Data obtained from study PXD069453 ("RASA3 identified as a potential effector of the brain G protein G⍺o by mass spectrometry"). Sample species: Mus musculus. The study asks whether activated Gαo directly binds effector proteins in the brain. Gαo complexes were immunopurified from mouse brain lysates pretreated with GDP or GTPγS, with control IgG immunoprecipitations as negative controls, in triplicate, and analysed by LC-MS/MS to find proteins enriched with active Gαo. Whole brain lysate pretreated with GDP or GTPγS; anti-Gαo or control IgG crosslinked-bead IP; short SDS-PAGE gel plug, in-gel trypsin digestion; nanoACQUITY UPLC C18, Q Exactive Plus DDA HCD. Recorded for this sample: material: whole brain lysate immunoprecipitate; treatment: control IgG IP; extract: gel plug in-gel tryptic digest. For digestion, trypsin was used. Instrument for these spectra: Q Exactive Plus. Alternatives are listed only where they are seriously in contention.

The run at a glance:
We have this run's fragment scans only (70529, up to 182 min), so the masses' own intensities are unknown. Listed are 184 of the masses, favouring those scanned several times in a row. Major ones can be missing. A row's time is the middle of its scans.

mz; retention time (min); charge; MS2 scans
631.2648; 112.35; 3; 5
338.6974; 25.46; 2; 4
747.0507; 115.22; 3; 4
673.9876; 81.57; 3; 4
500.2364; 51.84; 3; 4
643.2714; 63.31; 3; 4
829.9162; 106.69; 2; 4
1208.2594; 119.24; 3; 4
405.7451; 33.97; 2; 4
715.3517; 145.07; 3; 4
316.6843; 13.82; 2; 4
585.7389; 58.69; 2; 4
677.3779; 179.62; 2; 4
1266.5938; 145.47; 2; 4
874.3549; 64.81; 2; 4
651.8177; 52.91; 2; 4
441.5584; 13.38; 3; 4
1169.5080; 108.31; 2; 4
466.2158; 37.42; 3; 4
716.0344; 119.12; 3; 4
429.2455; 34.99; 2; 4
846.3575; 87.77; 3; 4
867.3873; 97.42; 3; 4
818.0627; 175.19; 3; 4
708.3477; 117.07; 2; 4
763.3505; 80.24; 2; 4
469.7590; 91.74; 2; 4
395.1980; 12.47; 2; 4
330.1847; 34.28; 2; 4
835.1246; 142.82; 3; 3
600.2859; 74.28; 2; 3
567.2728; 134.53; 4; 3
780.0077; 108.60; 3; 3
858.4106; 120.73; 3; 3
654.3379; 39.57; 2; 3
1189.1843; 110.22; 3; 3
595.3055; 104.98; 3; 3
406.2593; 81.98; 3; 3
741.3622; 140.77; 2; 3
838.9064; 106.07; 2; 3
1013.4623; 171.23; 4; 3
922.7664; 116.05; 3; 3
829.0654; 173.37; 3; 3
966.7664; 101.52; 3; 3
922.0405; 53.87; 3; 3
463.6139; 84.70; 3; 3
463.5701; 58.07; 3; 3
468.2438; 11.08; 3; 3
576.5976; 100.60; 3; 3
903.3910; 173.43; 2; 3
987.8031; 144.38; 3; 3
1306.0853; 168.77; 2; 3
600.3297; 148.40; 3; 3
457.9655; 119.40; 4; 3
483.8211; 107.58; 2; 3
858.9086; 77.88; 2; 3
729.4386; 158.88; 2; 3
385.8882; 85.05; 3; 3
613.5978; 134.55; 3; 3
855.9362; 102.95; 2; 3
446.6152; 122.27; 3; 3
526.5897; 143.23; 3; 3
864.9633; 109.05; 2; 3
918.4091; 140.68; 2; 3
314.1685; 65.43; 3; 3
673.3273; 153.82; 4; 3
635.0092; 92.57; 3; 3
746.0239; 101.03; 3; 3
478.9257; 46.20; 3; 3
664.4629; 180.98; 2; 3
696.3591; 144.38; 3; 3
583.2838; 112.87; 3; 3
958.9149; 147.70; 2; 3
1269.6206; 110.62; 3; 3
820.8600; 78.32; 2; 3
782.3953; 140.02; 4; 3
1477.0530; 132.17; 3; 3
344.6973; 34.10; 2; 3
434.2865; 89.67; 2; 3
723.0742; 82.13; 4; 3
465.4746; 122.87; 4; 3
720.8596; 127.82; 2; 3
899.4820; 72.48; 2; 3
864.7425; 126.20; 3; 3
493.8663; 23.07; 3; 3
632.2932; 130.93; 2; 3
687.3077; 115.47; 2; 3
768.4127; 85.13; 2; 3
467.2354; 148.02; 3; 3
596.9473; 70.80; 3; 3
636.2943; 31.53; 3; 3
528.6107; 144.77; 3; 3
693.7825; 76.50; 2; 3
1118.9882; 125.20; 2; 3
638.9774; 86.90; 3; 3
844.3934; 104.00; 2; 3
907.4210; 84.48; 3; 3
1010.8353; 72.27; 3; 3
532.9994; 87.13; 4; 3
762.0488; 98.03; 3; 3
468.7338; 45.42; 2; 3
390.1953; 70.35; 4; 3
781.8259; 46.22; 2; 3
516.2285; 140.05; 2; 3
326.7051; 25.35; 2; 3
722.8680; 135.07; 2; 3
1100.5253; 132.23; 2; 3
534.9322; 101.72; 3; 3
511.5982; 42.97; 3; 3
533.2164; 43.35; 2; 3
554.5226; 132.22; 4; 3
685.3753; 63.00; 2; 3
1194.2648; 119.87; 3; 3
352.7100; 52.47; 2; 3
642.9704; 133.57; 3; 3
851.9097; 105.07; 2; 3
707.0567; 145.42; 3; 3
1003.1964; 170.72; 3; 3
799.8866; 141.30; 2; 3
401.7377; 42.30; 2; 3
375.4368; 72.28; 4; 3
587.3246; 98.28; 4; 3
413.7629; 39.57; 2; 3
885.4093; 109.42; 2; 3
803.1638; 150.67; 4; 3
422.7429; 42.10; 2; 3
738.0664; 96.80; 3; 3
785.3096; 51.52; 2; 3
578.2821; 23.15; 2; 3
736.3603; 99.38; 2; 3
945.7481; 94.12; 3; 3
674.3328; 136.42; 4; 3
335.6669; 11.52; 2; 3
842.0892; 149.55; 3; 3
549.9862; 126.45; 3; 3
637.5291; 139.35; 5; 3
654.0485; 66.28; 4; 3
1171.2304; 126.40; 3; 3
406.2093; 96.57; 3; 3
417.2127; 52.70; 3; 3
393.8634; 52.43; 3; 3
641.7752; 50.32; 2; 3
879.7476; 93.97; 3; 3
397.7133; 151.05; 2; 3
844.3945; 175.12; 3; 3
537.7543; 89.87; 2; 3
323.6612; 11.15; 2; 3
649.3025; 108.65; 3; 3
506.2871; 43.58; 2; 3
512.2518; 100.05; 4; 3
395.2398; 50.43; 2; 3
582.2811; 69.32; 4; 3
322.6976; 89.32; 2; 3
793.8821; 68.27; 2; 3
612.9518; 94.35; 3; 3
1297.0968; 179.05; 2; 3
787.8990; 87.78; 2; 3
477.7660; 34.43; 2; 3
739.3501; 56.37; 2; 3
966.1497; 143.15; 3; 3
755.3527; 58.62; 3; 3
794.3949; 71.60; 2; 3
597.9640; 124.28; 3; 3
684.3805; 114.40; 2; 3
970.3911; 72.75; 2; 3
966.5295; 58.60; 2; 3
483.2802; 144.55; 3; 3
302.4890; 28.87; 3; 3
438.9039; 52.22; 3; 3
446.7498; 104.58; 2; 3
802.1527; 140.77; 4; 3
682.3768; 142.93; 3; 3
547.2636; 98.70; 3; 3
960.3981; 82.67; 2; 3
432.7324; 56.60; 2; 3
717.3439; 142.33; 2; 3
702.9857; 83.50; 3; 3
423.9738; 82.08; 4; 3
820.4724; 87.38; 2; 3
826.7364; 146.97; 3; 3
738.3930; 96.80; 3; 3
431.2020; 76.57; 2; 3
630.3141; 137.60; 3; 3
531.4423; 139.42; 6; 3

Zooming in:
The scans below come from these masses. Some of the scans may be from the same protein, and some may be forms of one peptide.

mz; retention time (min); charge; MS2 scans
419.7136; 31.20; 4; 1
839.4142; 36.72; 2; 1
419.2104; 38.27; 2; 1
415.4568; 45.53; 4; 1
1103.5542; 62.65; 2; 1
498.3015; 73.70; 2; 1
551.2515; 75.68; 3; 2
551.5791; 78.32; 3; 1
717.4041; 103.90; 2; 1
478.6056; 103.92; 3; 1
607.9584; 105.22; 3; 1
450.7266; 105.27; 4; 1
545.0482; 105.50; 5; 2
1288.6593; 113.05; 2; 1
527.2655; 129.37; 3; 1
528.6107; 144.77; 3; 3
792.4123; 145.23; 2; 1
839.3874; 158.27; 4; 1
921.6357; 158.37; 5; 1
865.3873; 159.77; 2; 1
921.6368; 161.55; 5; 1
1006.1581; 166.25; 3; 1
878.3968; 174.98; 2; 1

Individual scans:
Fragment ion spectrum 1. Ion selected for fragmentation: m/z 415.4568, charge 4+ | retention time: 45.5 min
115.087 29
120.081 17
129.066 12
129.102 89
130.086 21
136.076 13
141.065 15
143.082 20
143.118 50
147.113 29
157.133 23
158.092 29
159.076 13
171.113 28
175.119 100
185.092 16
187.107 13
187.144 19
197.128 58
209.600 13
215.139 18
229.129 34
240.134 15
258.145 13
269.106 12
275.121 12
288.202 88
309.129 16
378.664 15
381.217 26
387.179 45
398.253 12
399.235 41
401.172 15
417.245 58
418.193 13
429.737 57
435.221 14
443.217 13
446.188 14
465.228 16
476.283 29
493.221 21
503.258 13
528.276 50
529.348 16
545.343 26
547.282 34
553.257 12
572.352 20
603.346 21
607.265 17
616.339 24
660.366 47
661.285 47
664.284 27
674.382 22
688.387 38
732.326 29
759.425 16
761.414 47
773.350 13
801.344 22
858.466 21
Ranking: {"[Gln->pyro-Glu]-QLMHNGHPSEKEIR": "very strong, 99%"}
From: Spectrin beta chain, non-erythrocytic 1 (Sptbn1, Q62261)
Fragment matches: y1-NH3+ = 158.092 | y1+ = 175.119 | a2+ = 197.128 | y2+ = 288.202 | HNG internal = 309.129 | y3-H2O+ = 399.235 | b7++ = 401.172 | y3+ = 417.245 | y7++ = 429.737 | y11+++ = 435.221 | HNGH internal = 446.188 | a4+ = 465.228 | b4+ = 493.221 | y4+ = 545.343 | b5+ = 607.265 | b6+ = 664.284 | y5+ = 674.382 | y6+ = 761.414 | a7+ = 773.350 | b7+ = 801.344 | y7+ = 858.466

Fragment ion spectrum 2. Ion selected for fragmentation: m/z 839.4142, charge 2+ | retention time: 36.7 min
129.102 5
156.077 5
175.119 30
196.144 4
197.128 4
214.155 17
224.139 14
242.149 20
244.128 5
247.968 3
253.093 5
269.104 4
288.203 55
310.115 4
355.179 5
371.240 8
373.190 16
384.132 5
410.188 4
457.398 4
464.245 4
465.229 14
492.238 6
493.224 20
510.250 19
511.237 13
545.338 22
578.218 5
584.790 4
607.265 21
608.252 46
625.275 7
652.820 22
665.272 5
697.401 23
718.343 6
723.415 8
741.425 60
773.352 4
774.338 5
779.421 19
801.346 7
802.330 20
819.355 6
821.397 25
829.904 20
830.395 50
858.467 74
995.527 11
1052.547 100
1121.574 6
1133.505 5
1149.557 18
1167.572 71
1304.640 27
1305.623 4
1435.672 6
Ranking: {"QLMHN[Deamidated]GHPSEKEIR via the M+1 peak": "strong, 90%"}
From: Spectrin beta chain, non-erythrocytic 1 (Sptbn1, Q62261)
Fragment matches: y1+ = 175.119 | a2+ = 214.155 | b2-H2O+ = 224.139 | b2+ = 242.149 | HN[Deamidated] internal = 253.093 | MH internal = 269.104 | y2+ = 288.203 | HN[Deamidated]G internal = 310.115 | b3-H2O+ = 355.179 | b3+ = 373.190 | MHN[Deamidated] internal = 384.132 | b4-H2O+ = 492.238 | b4-NH3+ = 493.224 | b4+ = 510.250 | y4+ = 545.338 | b5-H2O+ = 607.265 | b5-NH3+ = 608.252 | b5+ = 625.275 | y11++ = 652.820 | b6-NH3+ = 665.272 | y12++ = 718.343 | b7-H2O+ = 801.346 | b7-NH3+ = 802.330 | b7+ = 819.355 | p-H2O++ = 829.904 | p-NH3++ = 830.395 | y7+ = 858.467 | y8+ = 995.527 | y9+ = 1052.547 | y10-H2O+ = 1149.557 | y10+ = 1167.572 | y11+ = 1304.640 | y12+ = 1435.672

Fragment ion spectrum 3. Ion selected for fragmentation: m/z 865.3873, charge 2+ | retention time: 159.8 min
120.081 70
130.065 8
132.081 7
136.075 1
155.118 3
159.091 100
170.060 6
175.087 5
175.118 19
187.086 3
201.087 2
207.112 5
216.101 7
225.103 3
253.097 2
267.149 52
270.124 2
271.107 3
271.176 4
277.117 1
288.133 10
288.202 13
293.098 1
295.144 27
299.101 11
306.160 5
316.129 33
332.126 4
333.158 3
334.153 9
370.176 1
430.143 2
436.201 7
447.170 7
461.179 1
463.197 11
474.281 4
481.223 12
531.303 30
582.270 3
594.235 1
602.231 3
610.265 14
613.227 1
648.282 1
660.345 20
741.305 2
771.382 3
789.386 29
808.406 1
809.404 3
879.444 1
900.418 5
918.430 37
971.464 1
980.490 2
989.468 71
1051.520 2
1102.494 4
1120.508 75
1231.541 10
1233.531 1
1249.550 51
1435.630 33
Ranking: {"FFWEMAEEEGWIR": "very strong, 99%"}
From: Spectrin beta chain, non-erythrocytic 1 (Sptbn1, Q62261)
Fragment matches: immonium F = 120.081 | immonium W = 159.091 | y1+ = 175.118 | AE internal = 201.087 | a2+ = 267.149 | y2-NH3+ = 271.176 | WE-CO internal = 288.133 | y2+ = 288.202 | b2+ = 295.144 | FW-CO internal = 306.160 | WE internal = 316.129 | EMA internal = 332.126 | FW internal = 334.153 | WEM internal = 447.170 | FWE internal = 463.197 | y3+ = 474.281 | b3+ = 481.223 | y4+ = 531.303 | a4+ = 582.270 | FWEM internal = 594.235 | b4+ = 610.265 | y5+ = 660.345 | b5+ = 741.305 | y6-H2O+ = 771.382 | y6+ = 789.386 | y7-H2O+ = 900.418 | y7+ = 918.430 | y8-H2O+ = 971.464 | y8+ = 989.468 | y9-H2O+ = 1102.494 | y9+ = 1120.508 | y10-H2O+ = 1231.541 | y10+ = 1249.550 | y11+ = 1435.630

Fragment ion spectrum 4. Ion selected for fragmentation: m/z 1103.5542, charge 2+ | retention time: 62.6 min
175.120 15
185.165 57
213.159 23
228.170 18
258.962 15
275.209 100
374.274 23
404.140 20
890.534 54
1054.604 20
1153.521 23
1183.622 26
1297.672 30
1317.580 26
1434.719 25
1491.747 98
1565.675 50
Ranking: {"IVSSNDVGHDEYSTQSLVKK": "strong, 90%"}
From: Spectrin beta chain, non-erythrocytic 1 (Sptbn1, Q62261)
Fragment matches: a2+ = 185.165 | b2+ = 213.159 | VK internal = 228.170 | y2+ = 275.209 | y3+ = 374.274 | SSND internal = 404.140 | y8+ = 890.534 | b11+ = 1153.521 | y11+ = 1297.672 | y12+ = 1434.719 | y13+ = 1491.747

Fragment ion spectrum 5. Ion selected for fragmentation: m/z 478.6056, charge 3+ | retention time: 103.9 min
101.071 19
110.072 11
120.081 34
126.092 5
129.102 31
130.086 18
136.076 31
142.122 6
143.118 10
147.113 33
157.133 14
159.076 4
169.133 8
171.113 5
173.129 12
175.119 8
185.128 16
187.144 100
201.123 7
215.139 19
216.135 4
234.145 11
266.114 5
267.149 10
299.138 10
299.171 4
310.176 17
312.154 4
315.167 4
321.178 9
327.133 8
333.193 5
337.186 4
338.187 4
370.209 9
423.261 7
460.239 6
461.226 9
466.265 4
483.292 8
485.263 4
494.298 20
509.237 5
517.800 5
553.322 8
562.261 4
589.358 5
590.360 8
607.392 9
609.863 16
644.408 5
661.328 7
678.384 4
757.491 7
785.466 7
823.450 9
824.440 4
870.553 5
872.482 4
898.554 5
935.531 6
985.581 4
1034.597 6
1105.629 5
Ranking: {"[Acetyl]-KQALQDTLALYK": "moderate, 80%", "K[Acetyl]QALQDTLALYK": "very weak, 10%"}
From: Spectrin beta chain, non-erythrocytic 1 (Sptbn1, Q62261)
Fragment matches, assuming the first: immonium Q = 101.071 | y1-H2O+ = 129.102 | y1-NH3+ = 130.086 | immonium Y = 136.076 | a1+ = 143.118 | y1+ = 147.113 | b1+ = 171.113 | b2+ = 299.171 | y2+ = 310.176 | b3+ = 370.209 | y3+ = 423.261 | b4-NH3+ = 466.265 | b4+ = 483.292 | y4+ = 494.298 | y5-NH3+ = 590.360 | y7+ = 823.450

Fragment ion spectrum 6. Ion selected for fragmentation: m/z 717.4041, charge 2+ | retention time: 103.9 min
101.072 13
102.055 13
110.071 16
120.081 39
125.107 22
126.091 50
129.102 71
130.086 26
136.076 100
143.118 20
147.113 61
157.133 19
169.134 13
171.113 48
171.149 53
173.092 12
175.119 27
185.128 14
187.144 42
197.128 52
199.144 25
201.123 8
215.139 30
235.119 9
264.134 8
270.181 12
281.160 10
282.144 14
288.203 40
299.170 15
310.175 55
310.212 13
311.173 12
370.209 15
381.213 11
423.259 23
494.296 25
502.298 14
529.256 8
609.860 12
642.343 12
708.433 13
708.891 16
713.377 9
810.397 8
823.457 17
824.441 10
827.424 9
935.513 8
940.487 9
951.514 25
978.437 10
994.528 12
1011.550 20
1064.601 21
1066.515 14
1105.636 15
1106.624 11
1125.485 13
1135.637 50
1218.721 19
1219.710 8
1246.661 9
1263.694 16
Ranking: {"[Acetyl]-KQALQDTLALYK": "strong, 90%"}
From: Spectrin beta chain, non-erythrocytic 1 (Sptbn1, Q62261)
Fragment matches: immonium Q = 101.072 | y1-H2O+ = 129.102 | y1-NH3+ = 130.086 | immonium Y = 136.076 | a1+ = 143.118 | y1+ = 147.113 | AL-CO internal = 157.133 | b1+ = 171.113 | AL internal = 185.128 | TL-CO internal = 187.144 | TL-H2O internal = 197.128 | TL internal = 215.139 | b2-H2O+ = 281.160 | b2-NH3+ = 282.144 | b2+ = 299.170 | y2+ = 310.175 | b3+ = 370.209 | y3+ = 423.259 | y4+ = 494.296 | y6+ = 708.433 | p-NH3++ = 708.891 | b7-NH3+ = 810.397 | y7+ = 823.457 | b7+ = 827.424 | y8+ = 951.514 | b9-NH3+ = 994.528 | b9+ = 1011.550 | y9+ = 1064.601 | b10-H2O+ = 1106.624 | y10+ = 1135.637 | y11-NH3+ = 1246.661 | y11+ = 1263.694

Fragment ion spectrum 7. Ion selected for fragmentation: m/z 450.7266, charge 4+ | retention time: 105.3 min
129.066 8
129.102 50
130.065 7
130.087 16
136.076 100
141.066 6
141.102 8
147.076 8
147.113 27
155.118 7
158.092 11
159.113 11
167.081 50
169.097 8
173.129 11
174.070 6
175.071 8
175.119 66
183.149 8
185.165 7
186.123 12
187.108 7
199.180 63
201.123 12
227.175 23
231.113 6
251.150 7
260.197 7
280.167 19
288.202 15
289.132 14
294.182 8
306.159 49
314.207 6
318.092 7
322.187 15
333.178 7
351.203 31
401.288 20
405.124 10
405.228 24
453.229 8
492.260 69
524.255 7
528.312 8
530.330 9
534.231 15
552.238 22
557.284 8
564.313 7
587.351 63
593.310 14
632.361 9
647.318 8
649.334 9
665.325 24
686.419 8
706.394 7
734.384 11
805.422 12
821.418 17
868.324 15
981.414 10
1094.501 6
Ranking: {"ILSSDDYGKDLTSVMR": "very strong, 99%"}
From: Spectrin beta chain, non-erythrocytic 1 (Sptbn1, Q62261)
Fragment matches: immonium Y = 136.076 | SS-CO internal = 147.076 | y1-NH3+ = 158.092 | SV-CO internal = 159.113 | SV-H2O internal = 169.097 | LS-CO internal = 173.129 | SS internal = 175.071 | y1+ = 175.119 | GK internal = 186.123 | SV internal = 187.108 | a2+ = 199.180 | LS internal = 201.123 | b2+ = 227.175 | y2-NH3+ = 289.132 | y2+ = 306.159 | b3+ = 314.207 | SDD internal = 318.092 | SSDD internal = 405.124 | y3+ = 405.228 | y4+ = 492.260 | y5+ = 593.310 | y6+ = 706.394 | y7+ = 821.418 | b10+ = 1094.501

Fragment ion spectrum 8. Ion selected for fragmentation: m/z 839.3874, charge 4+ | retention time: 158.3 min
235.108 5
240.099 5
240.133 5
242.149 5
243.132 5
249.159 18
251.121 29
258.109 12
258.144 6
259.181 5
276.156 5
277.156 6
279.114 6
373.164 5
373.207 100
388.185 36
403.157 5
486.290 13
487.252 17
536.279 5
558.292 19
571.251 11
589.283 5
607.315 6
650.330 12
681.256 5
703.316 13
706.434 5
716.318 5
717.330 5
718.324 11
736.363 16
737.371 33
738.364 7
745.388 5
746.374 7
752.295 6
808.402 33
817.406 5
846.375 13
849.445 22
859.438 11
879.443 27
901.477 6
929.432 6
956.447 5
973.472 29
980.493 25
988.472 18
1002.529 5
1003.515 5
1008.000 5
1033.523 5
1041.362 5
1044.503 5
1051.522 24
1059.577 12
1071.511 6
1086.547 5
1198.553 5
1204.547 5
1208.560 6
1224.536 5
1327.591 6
Ranking: {"MFSEADAC[Carbamidomethyl]ELWIDEKEQWLNNMQIPEK": "strong, 90%"}
From: Spectrin beta chain, non-erythrocytic 1 (Sptbn1, Q62261)
Fragment matches: a2+ = 251.121 | ADA internal = 258.109 | y2-H2O+ = 258.144 | y2+ = 276.156 | b2+ = 279.114 | y3+ = 373.207 | y4+ = 486.290 | b6+ = 681.256 | y6+ = 745.388 | b7+ = 752.295 | y7+ = 859.438 | y8-NH3+ = 956.447 | y8+ = 973.472 | y16++ = 1008.000 | b9+ = 1041.362 | y9+ = 1086.547

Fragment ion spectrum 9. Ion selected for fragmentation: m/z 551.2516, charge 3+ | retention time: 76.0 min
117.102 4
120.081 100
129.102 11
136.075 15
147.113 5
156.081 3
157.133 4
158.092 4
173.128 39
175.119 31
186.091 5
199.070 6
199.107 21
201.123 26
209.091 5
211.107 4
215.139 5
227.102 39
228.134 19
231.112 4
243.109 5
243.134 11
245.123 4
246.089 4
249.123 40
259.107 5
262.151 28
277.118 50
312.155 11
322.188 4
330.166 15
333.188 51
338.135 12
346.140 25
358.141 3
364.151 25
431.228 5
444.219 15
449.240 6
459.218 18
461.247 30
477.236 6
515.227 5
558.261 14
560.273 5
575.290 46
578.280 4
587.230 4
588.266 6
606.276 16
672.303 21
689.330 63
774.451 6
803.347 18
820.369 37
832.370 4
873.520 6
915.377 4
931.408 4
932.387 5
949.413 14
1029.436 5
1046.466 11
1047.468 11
Ranking: {"FESLEPEMNNQASR": "very strong, 99%"}
From: Spectrin beta chain, non-erythrocytic 1 (Sptbn1, Q62261)
Fragment matches: immonium F = 120.081 | y1-NH3+ = 158.092 | SL-CO internal = 173.128 | y1+ = 175.119 | EP-CO internal = 199.107 | SL internal = 201.123 | EP-H2O internal = 209.091 | LE-CO internal = 215.139 | EP internal = 227.102 | NQ internal = 243.109 | LE internal = 243.134 | y2-NH3+ = 245.123 | MN internal = 246.089 | a2+ = 249.123 | b2-H2O+ = 259.107 | y2+ = 262.151 | b2+ = 277.118 | ESL-H2O internal = 312.155 | ESL internal = 330.166 | y3+ = 333.188 | b3-H2O+ = 346.140 | PEM internal = 358.141 | b3+ = 364.151 | y4-NH3+ = 444.219 | a4+ = 449.240 | b4-H2O+ = 459.218 | y4+ = 461.247 | b4+ = 477.236 | y9-NH3++ = 515.227 | y5-NH3+ = 558.261 | y5+ = 575.290 | a5+ = 578.280 | b5+ = 606.276 | y6-NH3+ = 672.303 | y6+ = 689.330 | y7-NH3+ = 803.347 | y7+ = 820.369 | b7+ = 832.370 | y8-H2O+ = 931.408 | y8-NH3+ = 932.387 | y8+ = 949.413 | y9-NH3+ = 1029.436 | y9+ = 1046.466 | y9+ isotope = 1047.468

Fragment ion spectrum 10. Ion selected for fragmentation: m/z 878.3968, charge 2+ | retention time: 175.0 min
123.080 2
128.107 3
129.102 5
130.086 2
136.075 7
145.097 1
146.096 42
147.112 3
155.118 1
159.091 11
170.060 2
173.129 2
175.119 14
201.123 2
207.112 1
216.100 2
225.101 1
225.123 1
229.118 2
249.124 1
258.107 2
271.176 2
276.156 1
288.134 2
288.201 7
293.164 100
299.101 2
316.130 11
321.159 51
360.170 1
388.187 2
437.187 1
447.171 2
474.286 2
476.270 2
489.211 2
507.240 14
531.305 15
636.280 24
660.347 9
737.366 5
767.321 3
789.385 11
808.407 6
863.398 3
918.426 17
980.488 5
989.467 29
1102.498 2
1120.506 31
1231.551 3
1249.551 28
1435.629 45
Against scan 3, this peptide measures about 26.02 Da heavier. The peaks in common include scan 3's y4+, y5+, y6+, y7+, y8+, y9+, y10+ and y11+. Shifted by that mass: that scan's b2+ to 321.159, b3+ to 507.240, b4+ to 636.280, b5+ to 767.321.
Ranking: {"[Delta:H(2)C(2)]-FFWEMAEEEGWIR": "strong, 85%"}
From: Spectrin beta chain, non-erythrocytic 1 (Sptbn1, Q62261)
Fragment matches: a1+ = 146.096 | immonium W = 159.091 | y1+ = 175.119 | y2-NH3+ = 271.176 | WE-CO internal = 288.134 | y2+ = 288.201 | a2+ = 293.164 | WE internal = 316.130 | b2+ = 321.159 | WEM internal = 447.171 | y3+ = 474.286 | b3+ = 507.240 | y4+ = 531.305 | b4+ = 636.280 | y5+ = 660.347 | b5+ = 767.321 | y6+ = 789.385 | y7+ = 918.426 | y8+ = 989.467 | y9-H2O+ = 1102.498 | y9+ = 1120.506 | y10-H2O+ = 1231.551 | y10+ = 1249.551 | y11+ = 1435.629

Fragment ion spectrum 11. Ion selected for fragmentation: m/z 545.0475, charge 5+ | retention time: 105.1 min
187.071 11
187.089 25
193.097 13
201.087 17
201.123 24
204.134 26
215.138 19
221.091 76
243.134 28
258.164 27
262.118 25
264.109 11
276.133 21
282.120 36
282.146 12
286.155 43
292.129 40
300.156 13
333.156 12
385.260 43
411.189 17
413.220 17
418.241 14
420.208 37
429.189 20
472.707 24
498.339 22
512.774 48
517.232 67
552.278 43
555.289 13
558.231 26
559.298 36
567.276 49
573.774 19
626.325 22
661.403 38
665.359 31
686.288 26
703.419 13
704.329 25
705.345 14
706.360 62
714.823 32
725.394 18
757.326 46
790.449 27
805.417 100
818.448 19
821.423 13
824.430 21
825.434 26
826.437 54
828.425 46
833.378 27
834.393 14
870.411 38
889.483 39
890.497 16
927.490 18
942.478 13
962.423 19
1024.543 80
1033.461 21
Ranking: {"SGHFEQAIKEGEDM[Oxidation]IAEEHFGSEK": "very strong, 99%"}
From: Spectrin beta chain, non-erythrocytic 1 (Sptbn1, Q62261)
Fragment matches: b3-H2O+ = 264.109 | b3+ = 282.120 | FGS internal = 292.129 | y4+ = 420.208 | b4+ = 429.189 | y8-H2O++ = 472.707 | y9++ = 517.232 | b5+ = 558.231 | y5+ = 567.276 | y10++ = 573.774 | b6+ = 686.288 | y6+ = 704.329 | b13++ = 714.823 | b7+ = 757.326 | y7+ = 833.378 | b8+ = 870.411 | y8+ = 962.423 | y9+ = 1033.461

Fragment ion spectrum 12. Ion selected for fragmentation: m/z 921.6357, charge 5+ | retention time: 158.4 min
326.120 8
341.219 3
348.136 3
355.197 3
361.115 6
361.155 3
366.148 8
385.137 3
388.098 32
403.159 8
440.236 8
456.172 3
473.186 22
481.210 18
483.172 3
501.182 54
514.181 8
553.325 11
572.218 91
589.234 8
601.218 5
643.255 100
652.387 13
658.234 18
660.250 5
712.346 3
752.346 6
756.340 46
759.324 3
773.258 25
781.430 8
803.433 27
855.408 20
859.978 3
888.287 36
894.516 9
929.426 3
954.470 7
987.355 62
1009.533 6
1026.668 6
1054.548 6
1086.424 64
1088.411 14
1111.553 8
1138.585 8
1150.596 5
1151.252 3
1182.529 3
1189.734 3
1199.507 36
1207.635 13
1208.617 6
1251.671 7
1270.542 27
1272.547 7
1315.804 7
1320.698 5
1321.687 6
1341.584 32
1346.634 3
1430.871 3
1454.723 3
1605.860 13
Ranking: {"MFSEADAC[Carbamidomethyl]ELWIDEKEQWLNNM[Oxidation]QIPEKLEDLEVIQHR via the M+1 peak": "weak, 60%", "MFSEADAC[Carbamidomethyl]ELWIDEKEQWLN[Deamidated]NM[Oxidation]QIPEKLEDLEVIQHR": "very weak, 15%", "MFSEADAC[Carbamidomethyl]ELWIDEKEQ[Deamidated]WLNNM[Oxidation]QIPEKLEDLEVIQHR": "very weak, 10%"}
From: Spectrin beta chain, non-erythrocytic 1 (Sptbn1, Q62261)
Fragment matches, assuming the first: b3-H2O+ = 348.136 | b3+ = 366.148 | y3+ = 440.236 | y4+ = 553.325 | y5+ = 652.387 | y6+ = 781.430 | y13++ = 803.433 | y14++ = 859.978 | y7+ = 894.516 | y8+ = 1009.533 | y17++ = 1054.548 | y18++ = 1111.553 | y9+ = 1138.585 | b19-H2O++ = 1182.529 | y10+ = 1251.671 | y32+++ = 1346.634 | y13+ = 1605.860

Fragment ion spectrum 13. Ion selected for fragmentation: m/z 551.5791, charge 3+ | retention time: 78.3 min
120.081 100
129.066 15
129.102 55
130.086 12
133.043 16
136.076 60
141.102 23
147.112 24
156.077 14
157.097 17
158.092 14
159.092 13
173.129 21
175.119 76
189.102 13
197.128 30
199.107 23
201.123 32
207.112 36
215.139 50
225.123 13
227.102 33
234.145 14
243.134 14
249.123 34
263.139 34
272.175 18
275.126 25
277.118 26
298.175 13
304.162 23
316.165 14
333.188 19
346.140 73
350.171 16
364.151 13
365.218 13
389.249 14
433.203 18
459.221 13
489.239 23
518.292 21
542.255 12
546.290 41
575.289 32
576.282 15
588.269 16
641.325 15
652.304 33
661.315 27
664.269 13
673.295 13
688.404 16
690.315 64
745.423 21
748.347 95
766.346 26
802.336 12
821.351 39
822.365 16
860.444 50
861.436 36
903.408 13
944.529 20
Relative to scan 9, this peptide measures about 0.98 Da heavier. Shared peaks include that scan's b2+, b3+, y1+, y3+ and y5+. Moved by the same mass: that scan's y6+ to 690.315, y7+ to 821.351.
Ranking: {"FESLEPEMN[Deamidated]NQASR": "moderate, 70%", "FESLEPEMNNQ[Deamidated]ASR": "very weak, 15%", "FESLEPEMNN[Deamidated]QASR": "very weak, 10%"}
From: Spectrin beta chain, non-erythrocytic 1 (Sptbn1, Q62261)
Fragment matches, assuming the first: immonium F = 120.081 | y1-NH3+ = 158.092 | y1+ = 175.119 | a2+ = 249.123 | b2+ = 277.118 | y3-NH3+ = 316.165 | y3+ = 333.188 | b3-H2O+ = 346.140 | b3+ = 364.151 | b4-H2O+ = 459.221 | y5+ = 575.289 | b5-H2O+ = 588.269 | y6-NH3+ = 673.295 | y6+ = 690.315 | y7+ = 821.351

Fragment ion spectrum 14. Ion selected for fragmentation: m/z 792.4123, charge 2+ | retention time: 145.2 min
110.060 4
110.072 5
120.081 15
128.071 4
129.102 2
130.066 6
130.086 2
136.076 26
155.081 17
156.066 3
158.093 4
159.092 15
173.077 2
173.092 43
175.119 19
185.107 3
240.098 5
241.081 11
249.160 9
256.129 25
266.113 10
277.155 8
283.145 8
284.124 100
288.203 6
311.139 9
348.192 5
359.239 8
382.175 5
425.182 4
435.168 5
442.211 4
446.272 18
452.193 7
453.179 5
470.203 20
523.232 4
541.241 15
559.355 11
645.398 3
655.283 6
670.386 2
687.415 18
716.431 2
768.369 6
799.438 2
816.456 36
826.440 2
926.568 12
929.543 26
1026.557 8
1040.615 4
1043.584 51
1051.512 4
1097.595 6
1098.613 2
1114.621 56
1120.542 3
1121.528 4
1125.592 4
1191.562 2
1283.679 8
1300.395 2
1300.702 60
Ranking: {"[Delta:H(2)C(2)]-EQWANLEQLSAIR": "strong, 85%"}
From: Spectrin beta chain, non-erythrocytic 1 (Sptbn1, Q62261)
Fragment matches: a1+ = 128.071 | b1+ = 156.066 | y1-NH3+ = 158.093 | immonium W = 159.092 | y1+ = 175.119 | a2+ = 256.129 | b2-H2O+ = 266.113 | b2+ = 284.124 | y2+ = 288.203 | y3+ = 359.239 | a3+ = 442.211 | y4+ = 446.272 | b3-H2O+ = 452.193 | b3-NH3+ = 453.179 | b3+ = 470.203 | b4-H2O+ = 523.232 | b4+ = 541.241 | y5+ = 559.355 | b5+ = 655.283 | y6-NH3+ = 670.386 | y6+ = 687.415 | b6+ = 768.369 | y7-NH3+ = 799.438 | y7+ = 816.456 | y8+ = 929.543 | y9-NH3+ = 1026.557 | y9+ = 1043.584 | y10-NH3+ = 1097.595 | y10+ = 1114.621 | b9-H2O+ = 1120.542 | b9-NH3+ = 1121.528 | y11-NH3+ = 1283.679 | y11+ = 1300.702

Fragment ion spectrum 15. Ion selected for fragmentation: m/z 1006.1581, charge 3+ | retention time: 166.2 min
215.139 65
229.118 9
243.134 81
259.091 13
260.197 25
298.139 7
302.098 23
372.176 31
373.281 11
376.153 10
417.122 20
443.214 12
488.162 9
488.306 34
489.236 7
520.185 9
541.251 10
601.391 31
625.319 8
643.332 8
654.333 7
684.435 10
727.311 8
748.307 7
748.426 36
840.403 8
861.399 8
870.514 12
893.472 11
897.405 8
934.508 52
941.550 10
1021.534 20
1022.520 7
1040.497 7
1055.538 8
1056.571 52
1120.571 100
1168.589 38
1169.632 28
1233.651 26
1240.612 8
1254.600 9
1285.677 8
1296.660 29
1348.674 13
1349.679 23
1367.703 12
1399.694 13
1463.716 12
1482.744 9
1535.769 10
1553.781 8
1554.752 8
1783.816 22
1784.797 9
Ranking: {"LEEASLLHQFQADADDIDAWM[Oxidation]LDILK": "very strong, 99%"}
From: Spectrin beta chain, non-erythrocytic 1 (Sptbn1, Q62261)
Fragment matches: a2+ = 215.139 | DI internal = 229.118 | b2+ = 243.134 | EE internal = 259.091 | y2+ = 260.197 | DAD internal = 302.098 | b3+ = 372.176 | y3+ = 373.281 | M[Oxidation]LD internal = 376.153 | DADD internal = 417.122 | b4+ = 443.214 | y4+ = 488.306 | M[Oxidation]LDI internal = 489.236 | DAWM[Oxidation] internal = 520.185 | HQFQ internal = 541.251 | y5+ = 601.391 | b6-H2O+ = 625.319 | b6+ = 643.332 | y6+ = 748.426 | y7-CH4SO+ = 870.514 | b8+ = 893.472 | y7+ = 934.508 | y8-CH4SO+ = 941.550 | b9+ = 1021.534 | y9-CH4SO+ = 1056.571 | y9+ = 1120.571 | b10+ = 1168.589 | y10+ = 1233.651 | b11+ = 1296.660 | y11+ = 1348.674 | b12-H2O+ = 1349.679 | b12+ = 1367.703 | y12+ = 1463.716 | b13+ = 1482.744 | b14-H2O+ = 1535.769 | b14+ = 1553.781 | b16+ = 1783.816

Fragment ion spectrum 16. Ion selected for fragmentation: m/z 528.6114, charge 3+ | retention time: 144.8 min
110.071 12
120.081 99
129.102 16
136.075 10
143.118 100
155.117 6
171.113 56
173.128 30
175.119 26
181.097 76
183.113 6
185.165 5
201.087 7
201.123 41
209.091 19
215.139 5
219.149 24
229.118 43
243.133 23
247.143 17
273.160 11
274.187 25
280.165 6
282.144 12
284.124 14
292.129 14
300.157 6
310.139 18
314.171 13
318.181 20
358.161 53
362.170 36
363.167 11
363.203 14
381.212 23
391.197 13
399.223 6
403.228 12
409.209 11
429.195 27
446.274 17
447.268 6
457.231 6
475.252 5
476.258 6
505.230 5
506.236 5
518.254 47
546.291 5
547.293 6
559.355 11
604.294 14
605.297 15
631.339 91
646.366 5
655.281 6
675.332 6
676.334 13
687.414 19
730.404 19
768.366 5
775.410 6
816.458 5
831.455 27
Ranking: {"[Delta:H(2)C(2)]-EQWANLEQLSAIR": "very weak, 35%"}
From: Spectrin beta chain, non-erythrocytic 1 (Sptbn1, Q62261), if the peptide is right
Fragment matches: y1+ = 175.119 | b2+ = 284.124 | y4+ = 446.274 | y5+ = 559.355 | b5+ = 655.281 | y6+ = 687.414 | b6+ = 768.366 | y7+ = 816.458

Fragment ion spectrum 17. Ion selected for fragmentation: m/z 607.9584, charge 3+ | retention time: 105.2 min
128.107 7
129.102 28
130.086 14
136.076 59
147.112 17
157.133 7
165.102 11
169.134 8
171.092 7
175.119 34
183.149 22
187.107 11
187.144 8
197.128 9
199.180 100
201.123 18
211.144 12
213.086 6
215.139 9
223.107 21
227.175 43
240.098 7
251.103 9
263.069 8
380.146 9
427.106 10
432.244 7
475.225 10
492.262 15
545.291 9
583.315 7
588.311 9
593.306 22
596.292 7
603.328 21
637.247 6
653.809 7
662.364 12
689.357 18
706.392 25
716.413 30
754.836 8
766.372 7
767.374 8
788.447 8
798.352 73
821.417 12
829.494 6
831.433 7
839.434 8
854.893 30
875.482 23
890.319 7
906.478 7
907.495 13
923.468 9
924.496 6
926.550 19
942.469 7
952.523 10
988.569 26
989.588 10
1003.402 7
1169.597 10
Compared with scan 7, the neutral mass is about 21.98 Da heavier. Recurring here: scan 7's b2+, y1+, y4+, y5+, y6+ and y7+.
Ranking: {"ILSSDDYGKDLTSVMR plus a sodium ion in place of a proton (+21.982 Da), site not determined": "strong, 90%"}
From: Spectrin beta chain, non-erythrocytic 1 (Sptbn1, Q62261)
Fragment matches: immonium Y = 136.076 | y1+ = 175.119 | SV internal = 187.107 | LT-CO internal = 187.144 | LT-H2O internal = 197.128 | a2+ = 199.180 | LS internal = 201.123 | LT internal = 215.139 | b2+ = 227.175 | SSDD[Cation:Na] internal = 427.106 | y4+ = 492.262 | y5+ = 593.306 | y11++ = 653.809 | y6+ = 706.392 | y13++ = 754.836 | y14++ = 798.352 | y7+ = 821.417 | y15++ = 854.893 | y10+ = 1169.597

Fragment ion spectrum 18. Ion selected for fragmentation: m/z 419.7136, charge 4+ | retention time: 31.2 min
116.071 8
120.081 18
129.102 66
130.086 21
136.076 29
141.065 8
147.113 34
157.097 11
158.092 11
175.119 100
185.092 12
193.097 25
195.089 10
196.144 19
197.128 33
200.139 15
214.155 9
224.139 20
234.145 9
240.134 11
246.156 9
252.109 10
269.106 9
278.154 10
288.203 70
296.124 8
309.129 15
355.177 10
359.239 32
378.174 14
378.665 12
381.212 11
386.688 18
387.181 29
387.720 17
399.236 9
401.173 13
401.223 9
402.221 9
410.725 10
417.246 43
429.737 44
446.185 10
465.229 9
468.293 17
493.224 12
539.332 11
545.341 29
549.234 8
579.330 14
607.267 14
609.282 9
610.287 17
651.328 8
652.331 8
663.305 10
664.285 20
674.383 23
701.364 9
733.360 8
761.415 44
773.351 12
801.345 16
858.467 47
Against scan 1, this peptide measures about 17.03 Da heavier. The peaks in common include scan 1's y1+, y2+, y3+, y4+, y5+, y6+, y7+ and y7++.
Ranking: {"QLMHNGHPSEKEIR": "very strong, 99%"}
From: Spectrin beta chain, non-erythrocytic 1 (Sptbn1, Q62261)
Fragment matches: PS-CO internal = 157.097 | y1-NH3+ = 158.092 | y1+ = 175.119 | PS internal = 185.092 | GH internal = 195.089 | a2+ = 214.155 | b2-H2O+ = 224.139 | HN internal = 252.109 | MH internal = 269.106 | y2+ = 288.203 | HNG internal = 309.129 | b3-H2O+ = 355.177 | y6++ = 381.212 | y3-H2O+ = 399.236 | b7-NH3++ = 401.173 | y3+ = 417.246 | y7++ = 429.737 | b4-NH3+ = 493.224 | y4+ = 545.341 | b5-NH3+ = 607.267 | y11++ = 652.331 | b6-H2O+ = 663.305 | b6-NH3+ = 664.285 | y5+ = 674.383 | y6+ = 761.415 | b7-NH3+ = 801.345 | y7+ = 858.467

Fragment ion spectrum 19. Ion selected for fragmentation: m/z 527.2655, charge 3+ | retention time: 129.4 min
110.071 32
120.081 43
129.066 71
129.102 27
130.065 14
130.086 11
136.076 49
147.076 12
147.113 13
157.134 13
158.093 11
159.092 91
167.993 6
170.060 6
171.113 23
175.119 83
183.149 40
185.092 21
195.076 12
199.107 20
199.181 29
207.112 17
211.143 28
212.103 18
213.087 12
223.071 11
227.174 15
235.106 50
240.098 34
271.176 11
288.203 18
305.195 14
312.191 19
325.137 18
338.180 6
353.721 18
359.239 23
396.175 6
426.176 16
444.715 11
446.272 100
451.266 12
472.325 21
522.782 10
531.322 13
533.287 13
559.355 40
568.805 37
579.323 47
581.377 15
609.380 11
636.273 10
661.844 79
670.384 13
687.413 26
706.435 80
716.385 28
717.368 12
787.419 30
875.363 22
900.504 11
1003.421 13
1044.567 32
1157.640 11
Relative to scan 14, the neutral mass is about 4.04 Da lighter. Recurring here: scan 14's y1+, y2+, y3+, y4+, y5+ and y6+.
Ranking: {"EQWANLEQLSAIR with a sodium ion in place of a proton (+21.982 Da) (unlocalised)": "strong, 90%"}
From: Spectrin beta chain, non-erythrocytic 1 (Sptbn1, Q62261)
Fragment matches: y1-NH3+ = 158.093 | immonium W = 159.092 | y1+ = 175.119 | b2-H2O+ = 240.098 | y2-NH3+ = 271.176 | y2+ = 288.203 | y3+ = 359.239 | b3-H2O+ = 426.176 | y4+ = 446.272 | y9++ = 533.287 | y5+ = 559.355 | y10++ = 568.805 | y11++ = 661.844 | y6-NH3+ = 670.384 | y6+ = 687.413 | y12-NH3++ = 717.368 | b7-H2O+ = 875.363 | b8-H2O+ = 1003.421

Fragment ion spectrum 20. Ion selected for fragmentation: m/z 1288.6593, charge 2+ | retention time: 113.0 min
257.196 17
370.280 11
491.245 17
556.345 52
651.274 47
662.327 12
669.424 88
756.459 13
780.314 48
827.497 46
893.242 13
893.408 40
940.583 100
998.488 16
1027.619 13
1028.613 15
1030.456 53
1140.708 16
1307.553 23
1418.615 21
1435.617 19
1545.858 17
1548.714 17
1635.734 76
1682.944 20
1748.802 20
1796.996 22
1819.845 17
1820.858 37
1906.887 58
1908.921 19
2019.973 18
Ranking: {"KKDALLSALSIQNYHLEC[Carbamidomethyl]NETK via the M+1 peak": "very strong, 99%"}
From: Spectrin beta chain, non-erythrocytic 1 (Sptbn1, Q62261)
Fragment matches: b2+ = 257.196 | y4+ = 491.245 | b5+ = 556.345 | y5+ = 651.274 | b6+ = 669.424 | b7+ = 756.459 | y6+ = 780.314 | b8+ = 827.497 | y7+ = 893.408 | b9+ = 940.583 | b10+ = 1027.619 | y8+ = 1030.456 | b11+ = 1140.708 | y10+ = 1307.553 | y11-NH3+ = 1418.615 | y11+ = 1435.617 | b14+ = 1545.858 | y12+ = 1548.714 | y13+ = 1635.734 | b15+ = 1682.944 | y14+ = 1748.802 | y15+ = 1819.845 | y15+ isotope = 1820.858 | y16+ = 1906.887 | y17+ = 2019.973

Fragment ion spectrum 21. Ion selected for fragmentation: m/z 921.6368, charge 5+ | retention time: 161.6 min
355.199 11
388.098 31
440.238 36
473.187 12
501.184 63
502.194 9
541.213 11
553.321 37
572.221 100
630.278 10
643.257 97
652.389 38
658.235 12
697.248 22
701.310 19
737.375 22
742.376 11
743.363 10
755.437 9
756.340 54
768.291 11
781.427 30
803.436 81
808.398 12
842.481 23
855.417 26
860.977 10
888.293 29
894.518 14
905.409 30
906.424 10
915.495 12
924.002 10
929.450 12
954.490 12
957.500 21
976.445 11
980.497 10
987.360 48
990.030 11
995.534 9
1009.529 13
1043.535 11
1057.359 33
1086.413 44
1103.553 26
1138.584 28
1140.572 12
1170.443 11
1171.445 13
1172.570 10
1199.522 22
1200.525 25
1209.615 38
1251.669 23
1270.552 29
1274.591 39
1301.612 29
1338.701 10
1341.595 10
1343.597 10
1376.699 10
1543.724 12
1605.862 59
Ranking: {"M[Oxidation]FSEADAC[Carbamidomethyl]ELWIDEKEQWLNNMQIPEKLEDLEVIQHR via the M+1 peak": "moderate, 80%"}
From: Spectrin beta chain, non-erythrocytic 1 (Sptbn1, Q62261), if the peptide is right
Fragment matches: PEK internal = 355.199 | y3+ = 440.238 | y4+ = 553.321 | y5+ = 652.389 | b6+ = 697.248 | b7+ = 768.291 | y6+ = 781.427 | y13++ = 803.436 | y7+ = 894.518 | y15-NH3++ = 915.495 | y15++ = 924.002 | y8+ = 1009.529 | b9+ = 1057.359 | y18++ = 1103.553 | y9+ = 1138.584 | b10+ = 1170.443 | b10+ isotope = 1171.445 | b19++ = 1199.522 | y10+ = 1251.669 | y13+ = 1605.862

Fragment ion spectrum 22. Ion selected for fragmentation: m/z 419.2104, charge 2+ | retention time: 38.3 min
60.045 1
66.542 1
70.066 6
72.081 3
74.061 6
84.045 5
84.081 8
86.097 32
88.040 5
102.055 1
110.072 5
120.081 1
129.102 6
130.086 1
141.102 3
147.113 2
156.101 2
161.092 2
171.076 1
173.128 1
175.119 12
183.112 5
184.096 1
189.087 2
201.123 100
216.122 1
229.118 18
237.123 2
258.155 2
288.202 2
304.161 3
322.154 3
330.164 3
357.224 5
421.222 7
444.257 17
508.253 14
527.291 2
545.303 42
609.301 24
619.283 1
Ranking: {"DLTSVM[Oxidation]R": "very strong, 99%"}
From: Spectrin beta chain, non-erythrocytic 1 (Sptbn1, Q62261)
Fragment matches: immonium S = 60.045 | immonium V = 72.081 | immonium T = 74.061 | immonium L/I = 86.097 | a1+ = 88.040 | TS-CO internal = 161.092 | TS-H2O internal = 171.076 | y1+ = 175.119 | TS internal = 189.087 | a2+ = 201.123 | b2+ = 229.118 | y2-CH4SO+ = 258.155 | y2+ = 322.154 | b3+ = 330.164 | y3-CH4SO+ = 357.224 | y3+ = 421.222 | y4-CH4SO+ = 444.257 | y4+ = 508.253 | y5-CH4SO+ = 545.303 | y5+ = 609.301

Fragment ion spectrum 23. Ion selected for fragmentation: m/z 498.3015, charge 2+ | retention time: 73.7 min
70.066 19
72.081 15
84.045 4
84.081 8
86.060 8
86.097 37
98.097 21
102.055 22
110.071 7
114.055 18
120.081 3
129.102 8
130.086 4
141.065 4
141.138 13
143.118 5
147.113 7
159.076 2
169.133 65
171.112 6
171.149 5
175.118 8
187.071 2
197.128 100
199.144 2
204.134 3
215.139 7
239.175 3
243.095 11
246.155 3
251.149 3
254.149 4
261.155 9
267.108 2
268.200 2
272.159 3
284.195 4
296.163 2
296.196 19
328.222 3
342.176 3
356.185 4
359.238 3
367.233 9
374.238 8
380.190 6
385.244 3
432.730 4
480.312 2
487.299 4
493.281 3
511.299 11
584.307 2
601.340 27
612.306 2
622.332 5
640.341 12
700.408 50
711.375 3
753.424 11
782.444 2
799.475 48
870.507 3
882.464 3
Ranking: {"[Delta:H(2)C(2)]-VAVVNQIAR": "moderate, 80%"}
From: Spectrin beta chain, non-erythrocytic 1 (Sptbn1, Q62261), if the peptide is right
Fragment matches: immonium V = 72.081 | immonium Q-NH3 = 84.045 | immonium L/I = 86.097 | a1+ = 98.097 | AV-CO internal = 143.118 | a2+ = 169.133 | AV internal = 171.112 | VV-CO internal = 171.149 | y1+ = 175.118 | b2+ = 197.128 | VV internal = 199.144 | y2+ = 246.155 | a3+ = 268.200 | b3+ = 296.196 | VNQ internal = 342.176 | y3+ = 359.238 | y4+ = 487.299 | y5-NH3+ = 584.307 | y5+ = 601.340 | y6+ = 700.408 | y7-NH3+ = 782.444 | y7+ = 799.475 | y8+ = 870.507

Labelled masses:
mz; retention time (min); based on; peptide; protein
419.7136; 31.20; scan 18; QLMHNGHPSEKEIR; Sptbn1
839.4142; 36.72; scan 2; QLMHN[Deamidated]GHPSEKEIR via the M+1 peak; Sptbn1
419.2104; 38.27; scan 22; DLTSVM[Oxidation]R; Sptbn1
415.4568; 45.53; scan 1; [Gln->pyro-Glu]-QLMHNGHPSEKEIR; Sptbn1
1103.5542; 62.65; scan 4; IVSSNDVGHDEYSTQSLVKK; Sptbn1
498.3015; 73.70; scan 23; [Delta:H(2)C(2)]-VAVVNQIAR (uncertain); Sptbn1, if the peptide is right
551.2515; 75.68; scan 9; FESLEPEMNNQASR; Sptbn1
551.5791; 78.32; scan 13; FESLEPEMN[Deamidated]NQASR (site uncertain); Sptbn1
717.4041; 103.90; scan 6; [Acetyl]-KQALQDTLALYK; Sptbn1
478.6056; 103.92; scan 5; [Acetyl]-KQALQDTLALYK (site uncertain); Sptbn1
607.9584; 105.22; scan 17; ILSSDDYGKDLTSVMR with a sodium ion in place of a proton (+21.982 Da); the site is not settled; Sptbn1
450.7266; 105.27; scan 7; ILSSDDYGKDLTSVMR; Sptbn1
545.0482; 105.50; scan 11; SGHFEQAIKEGEDM[Oxidation]IAEEHFGSEK; Sptbn1
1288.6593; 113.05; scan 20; KKDALLSALSIQNYHLEC[Carbamidomethyl]NETK via the M+1 peak; Sptbn1
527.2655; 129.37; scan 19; EQWANLEQLSAIR with a sodium ion in place of a proton (+21.982 Da); the site is not settled; Sptbn1
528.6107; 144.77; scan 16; [Delta:H(2)C(2)]-EQWANLEQLSAIR (only a guess); Sptbn1, if the peptide is right
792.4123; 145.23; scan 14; [Delta:H(2)C(2)]-EQWANLEQLSAIR; Sptbn1
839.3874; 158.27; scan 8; MFSEADAC[Carbamidomethyl]ELWIDEKEQWLNNMQIPEK; Sptbn1
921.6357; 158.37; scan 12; MFSEADAC[Carbamidomethyl]ELWIDEKEQWLNNM[Oxidation]QIPEKLEDLEVIQHR via the M+1 peak (uncertain); Sptbn1
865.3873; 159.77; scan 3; FFWEMAEEEGWIR; Sptbn1
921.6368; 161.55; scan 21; M[Oxidation]FSEADAC[Carbamidomethyl]ELWIDEKEQWLNNMQIPEKLEDLEVIQHR via the M+1 peak (uncertain); Sptbn1, if the peptide is right
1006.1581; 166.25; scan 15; LEEASLLHQFQADADDIDAWM[Oxidation]LDILK; Sptbn1
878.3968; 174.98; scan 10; [Delta:H(2)C(2)]-FFWEMAEEEGWIR; Sptbn1

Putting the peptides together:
- Scans 1, 2, 3, 4, 5, 6, 7, 8, 9, 10, 11, 12, 13, 14, 15, 17, 18, 19, 20 and 22: 13 peptides of Spectrin beta chain, non-erythrocytic 1 (Sptbn1, Q62261). These scans cover residues 643-655, 660-675, 691-714, 724-736, 740-785, 842-904, 914-927 and 947-968 of its 2363 residues. Scans 16, 21 and 23 may belong here too.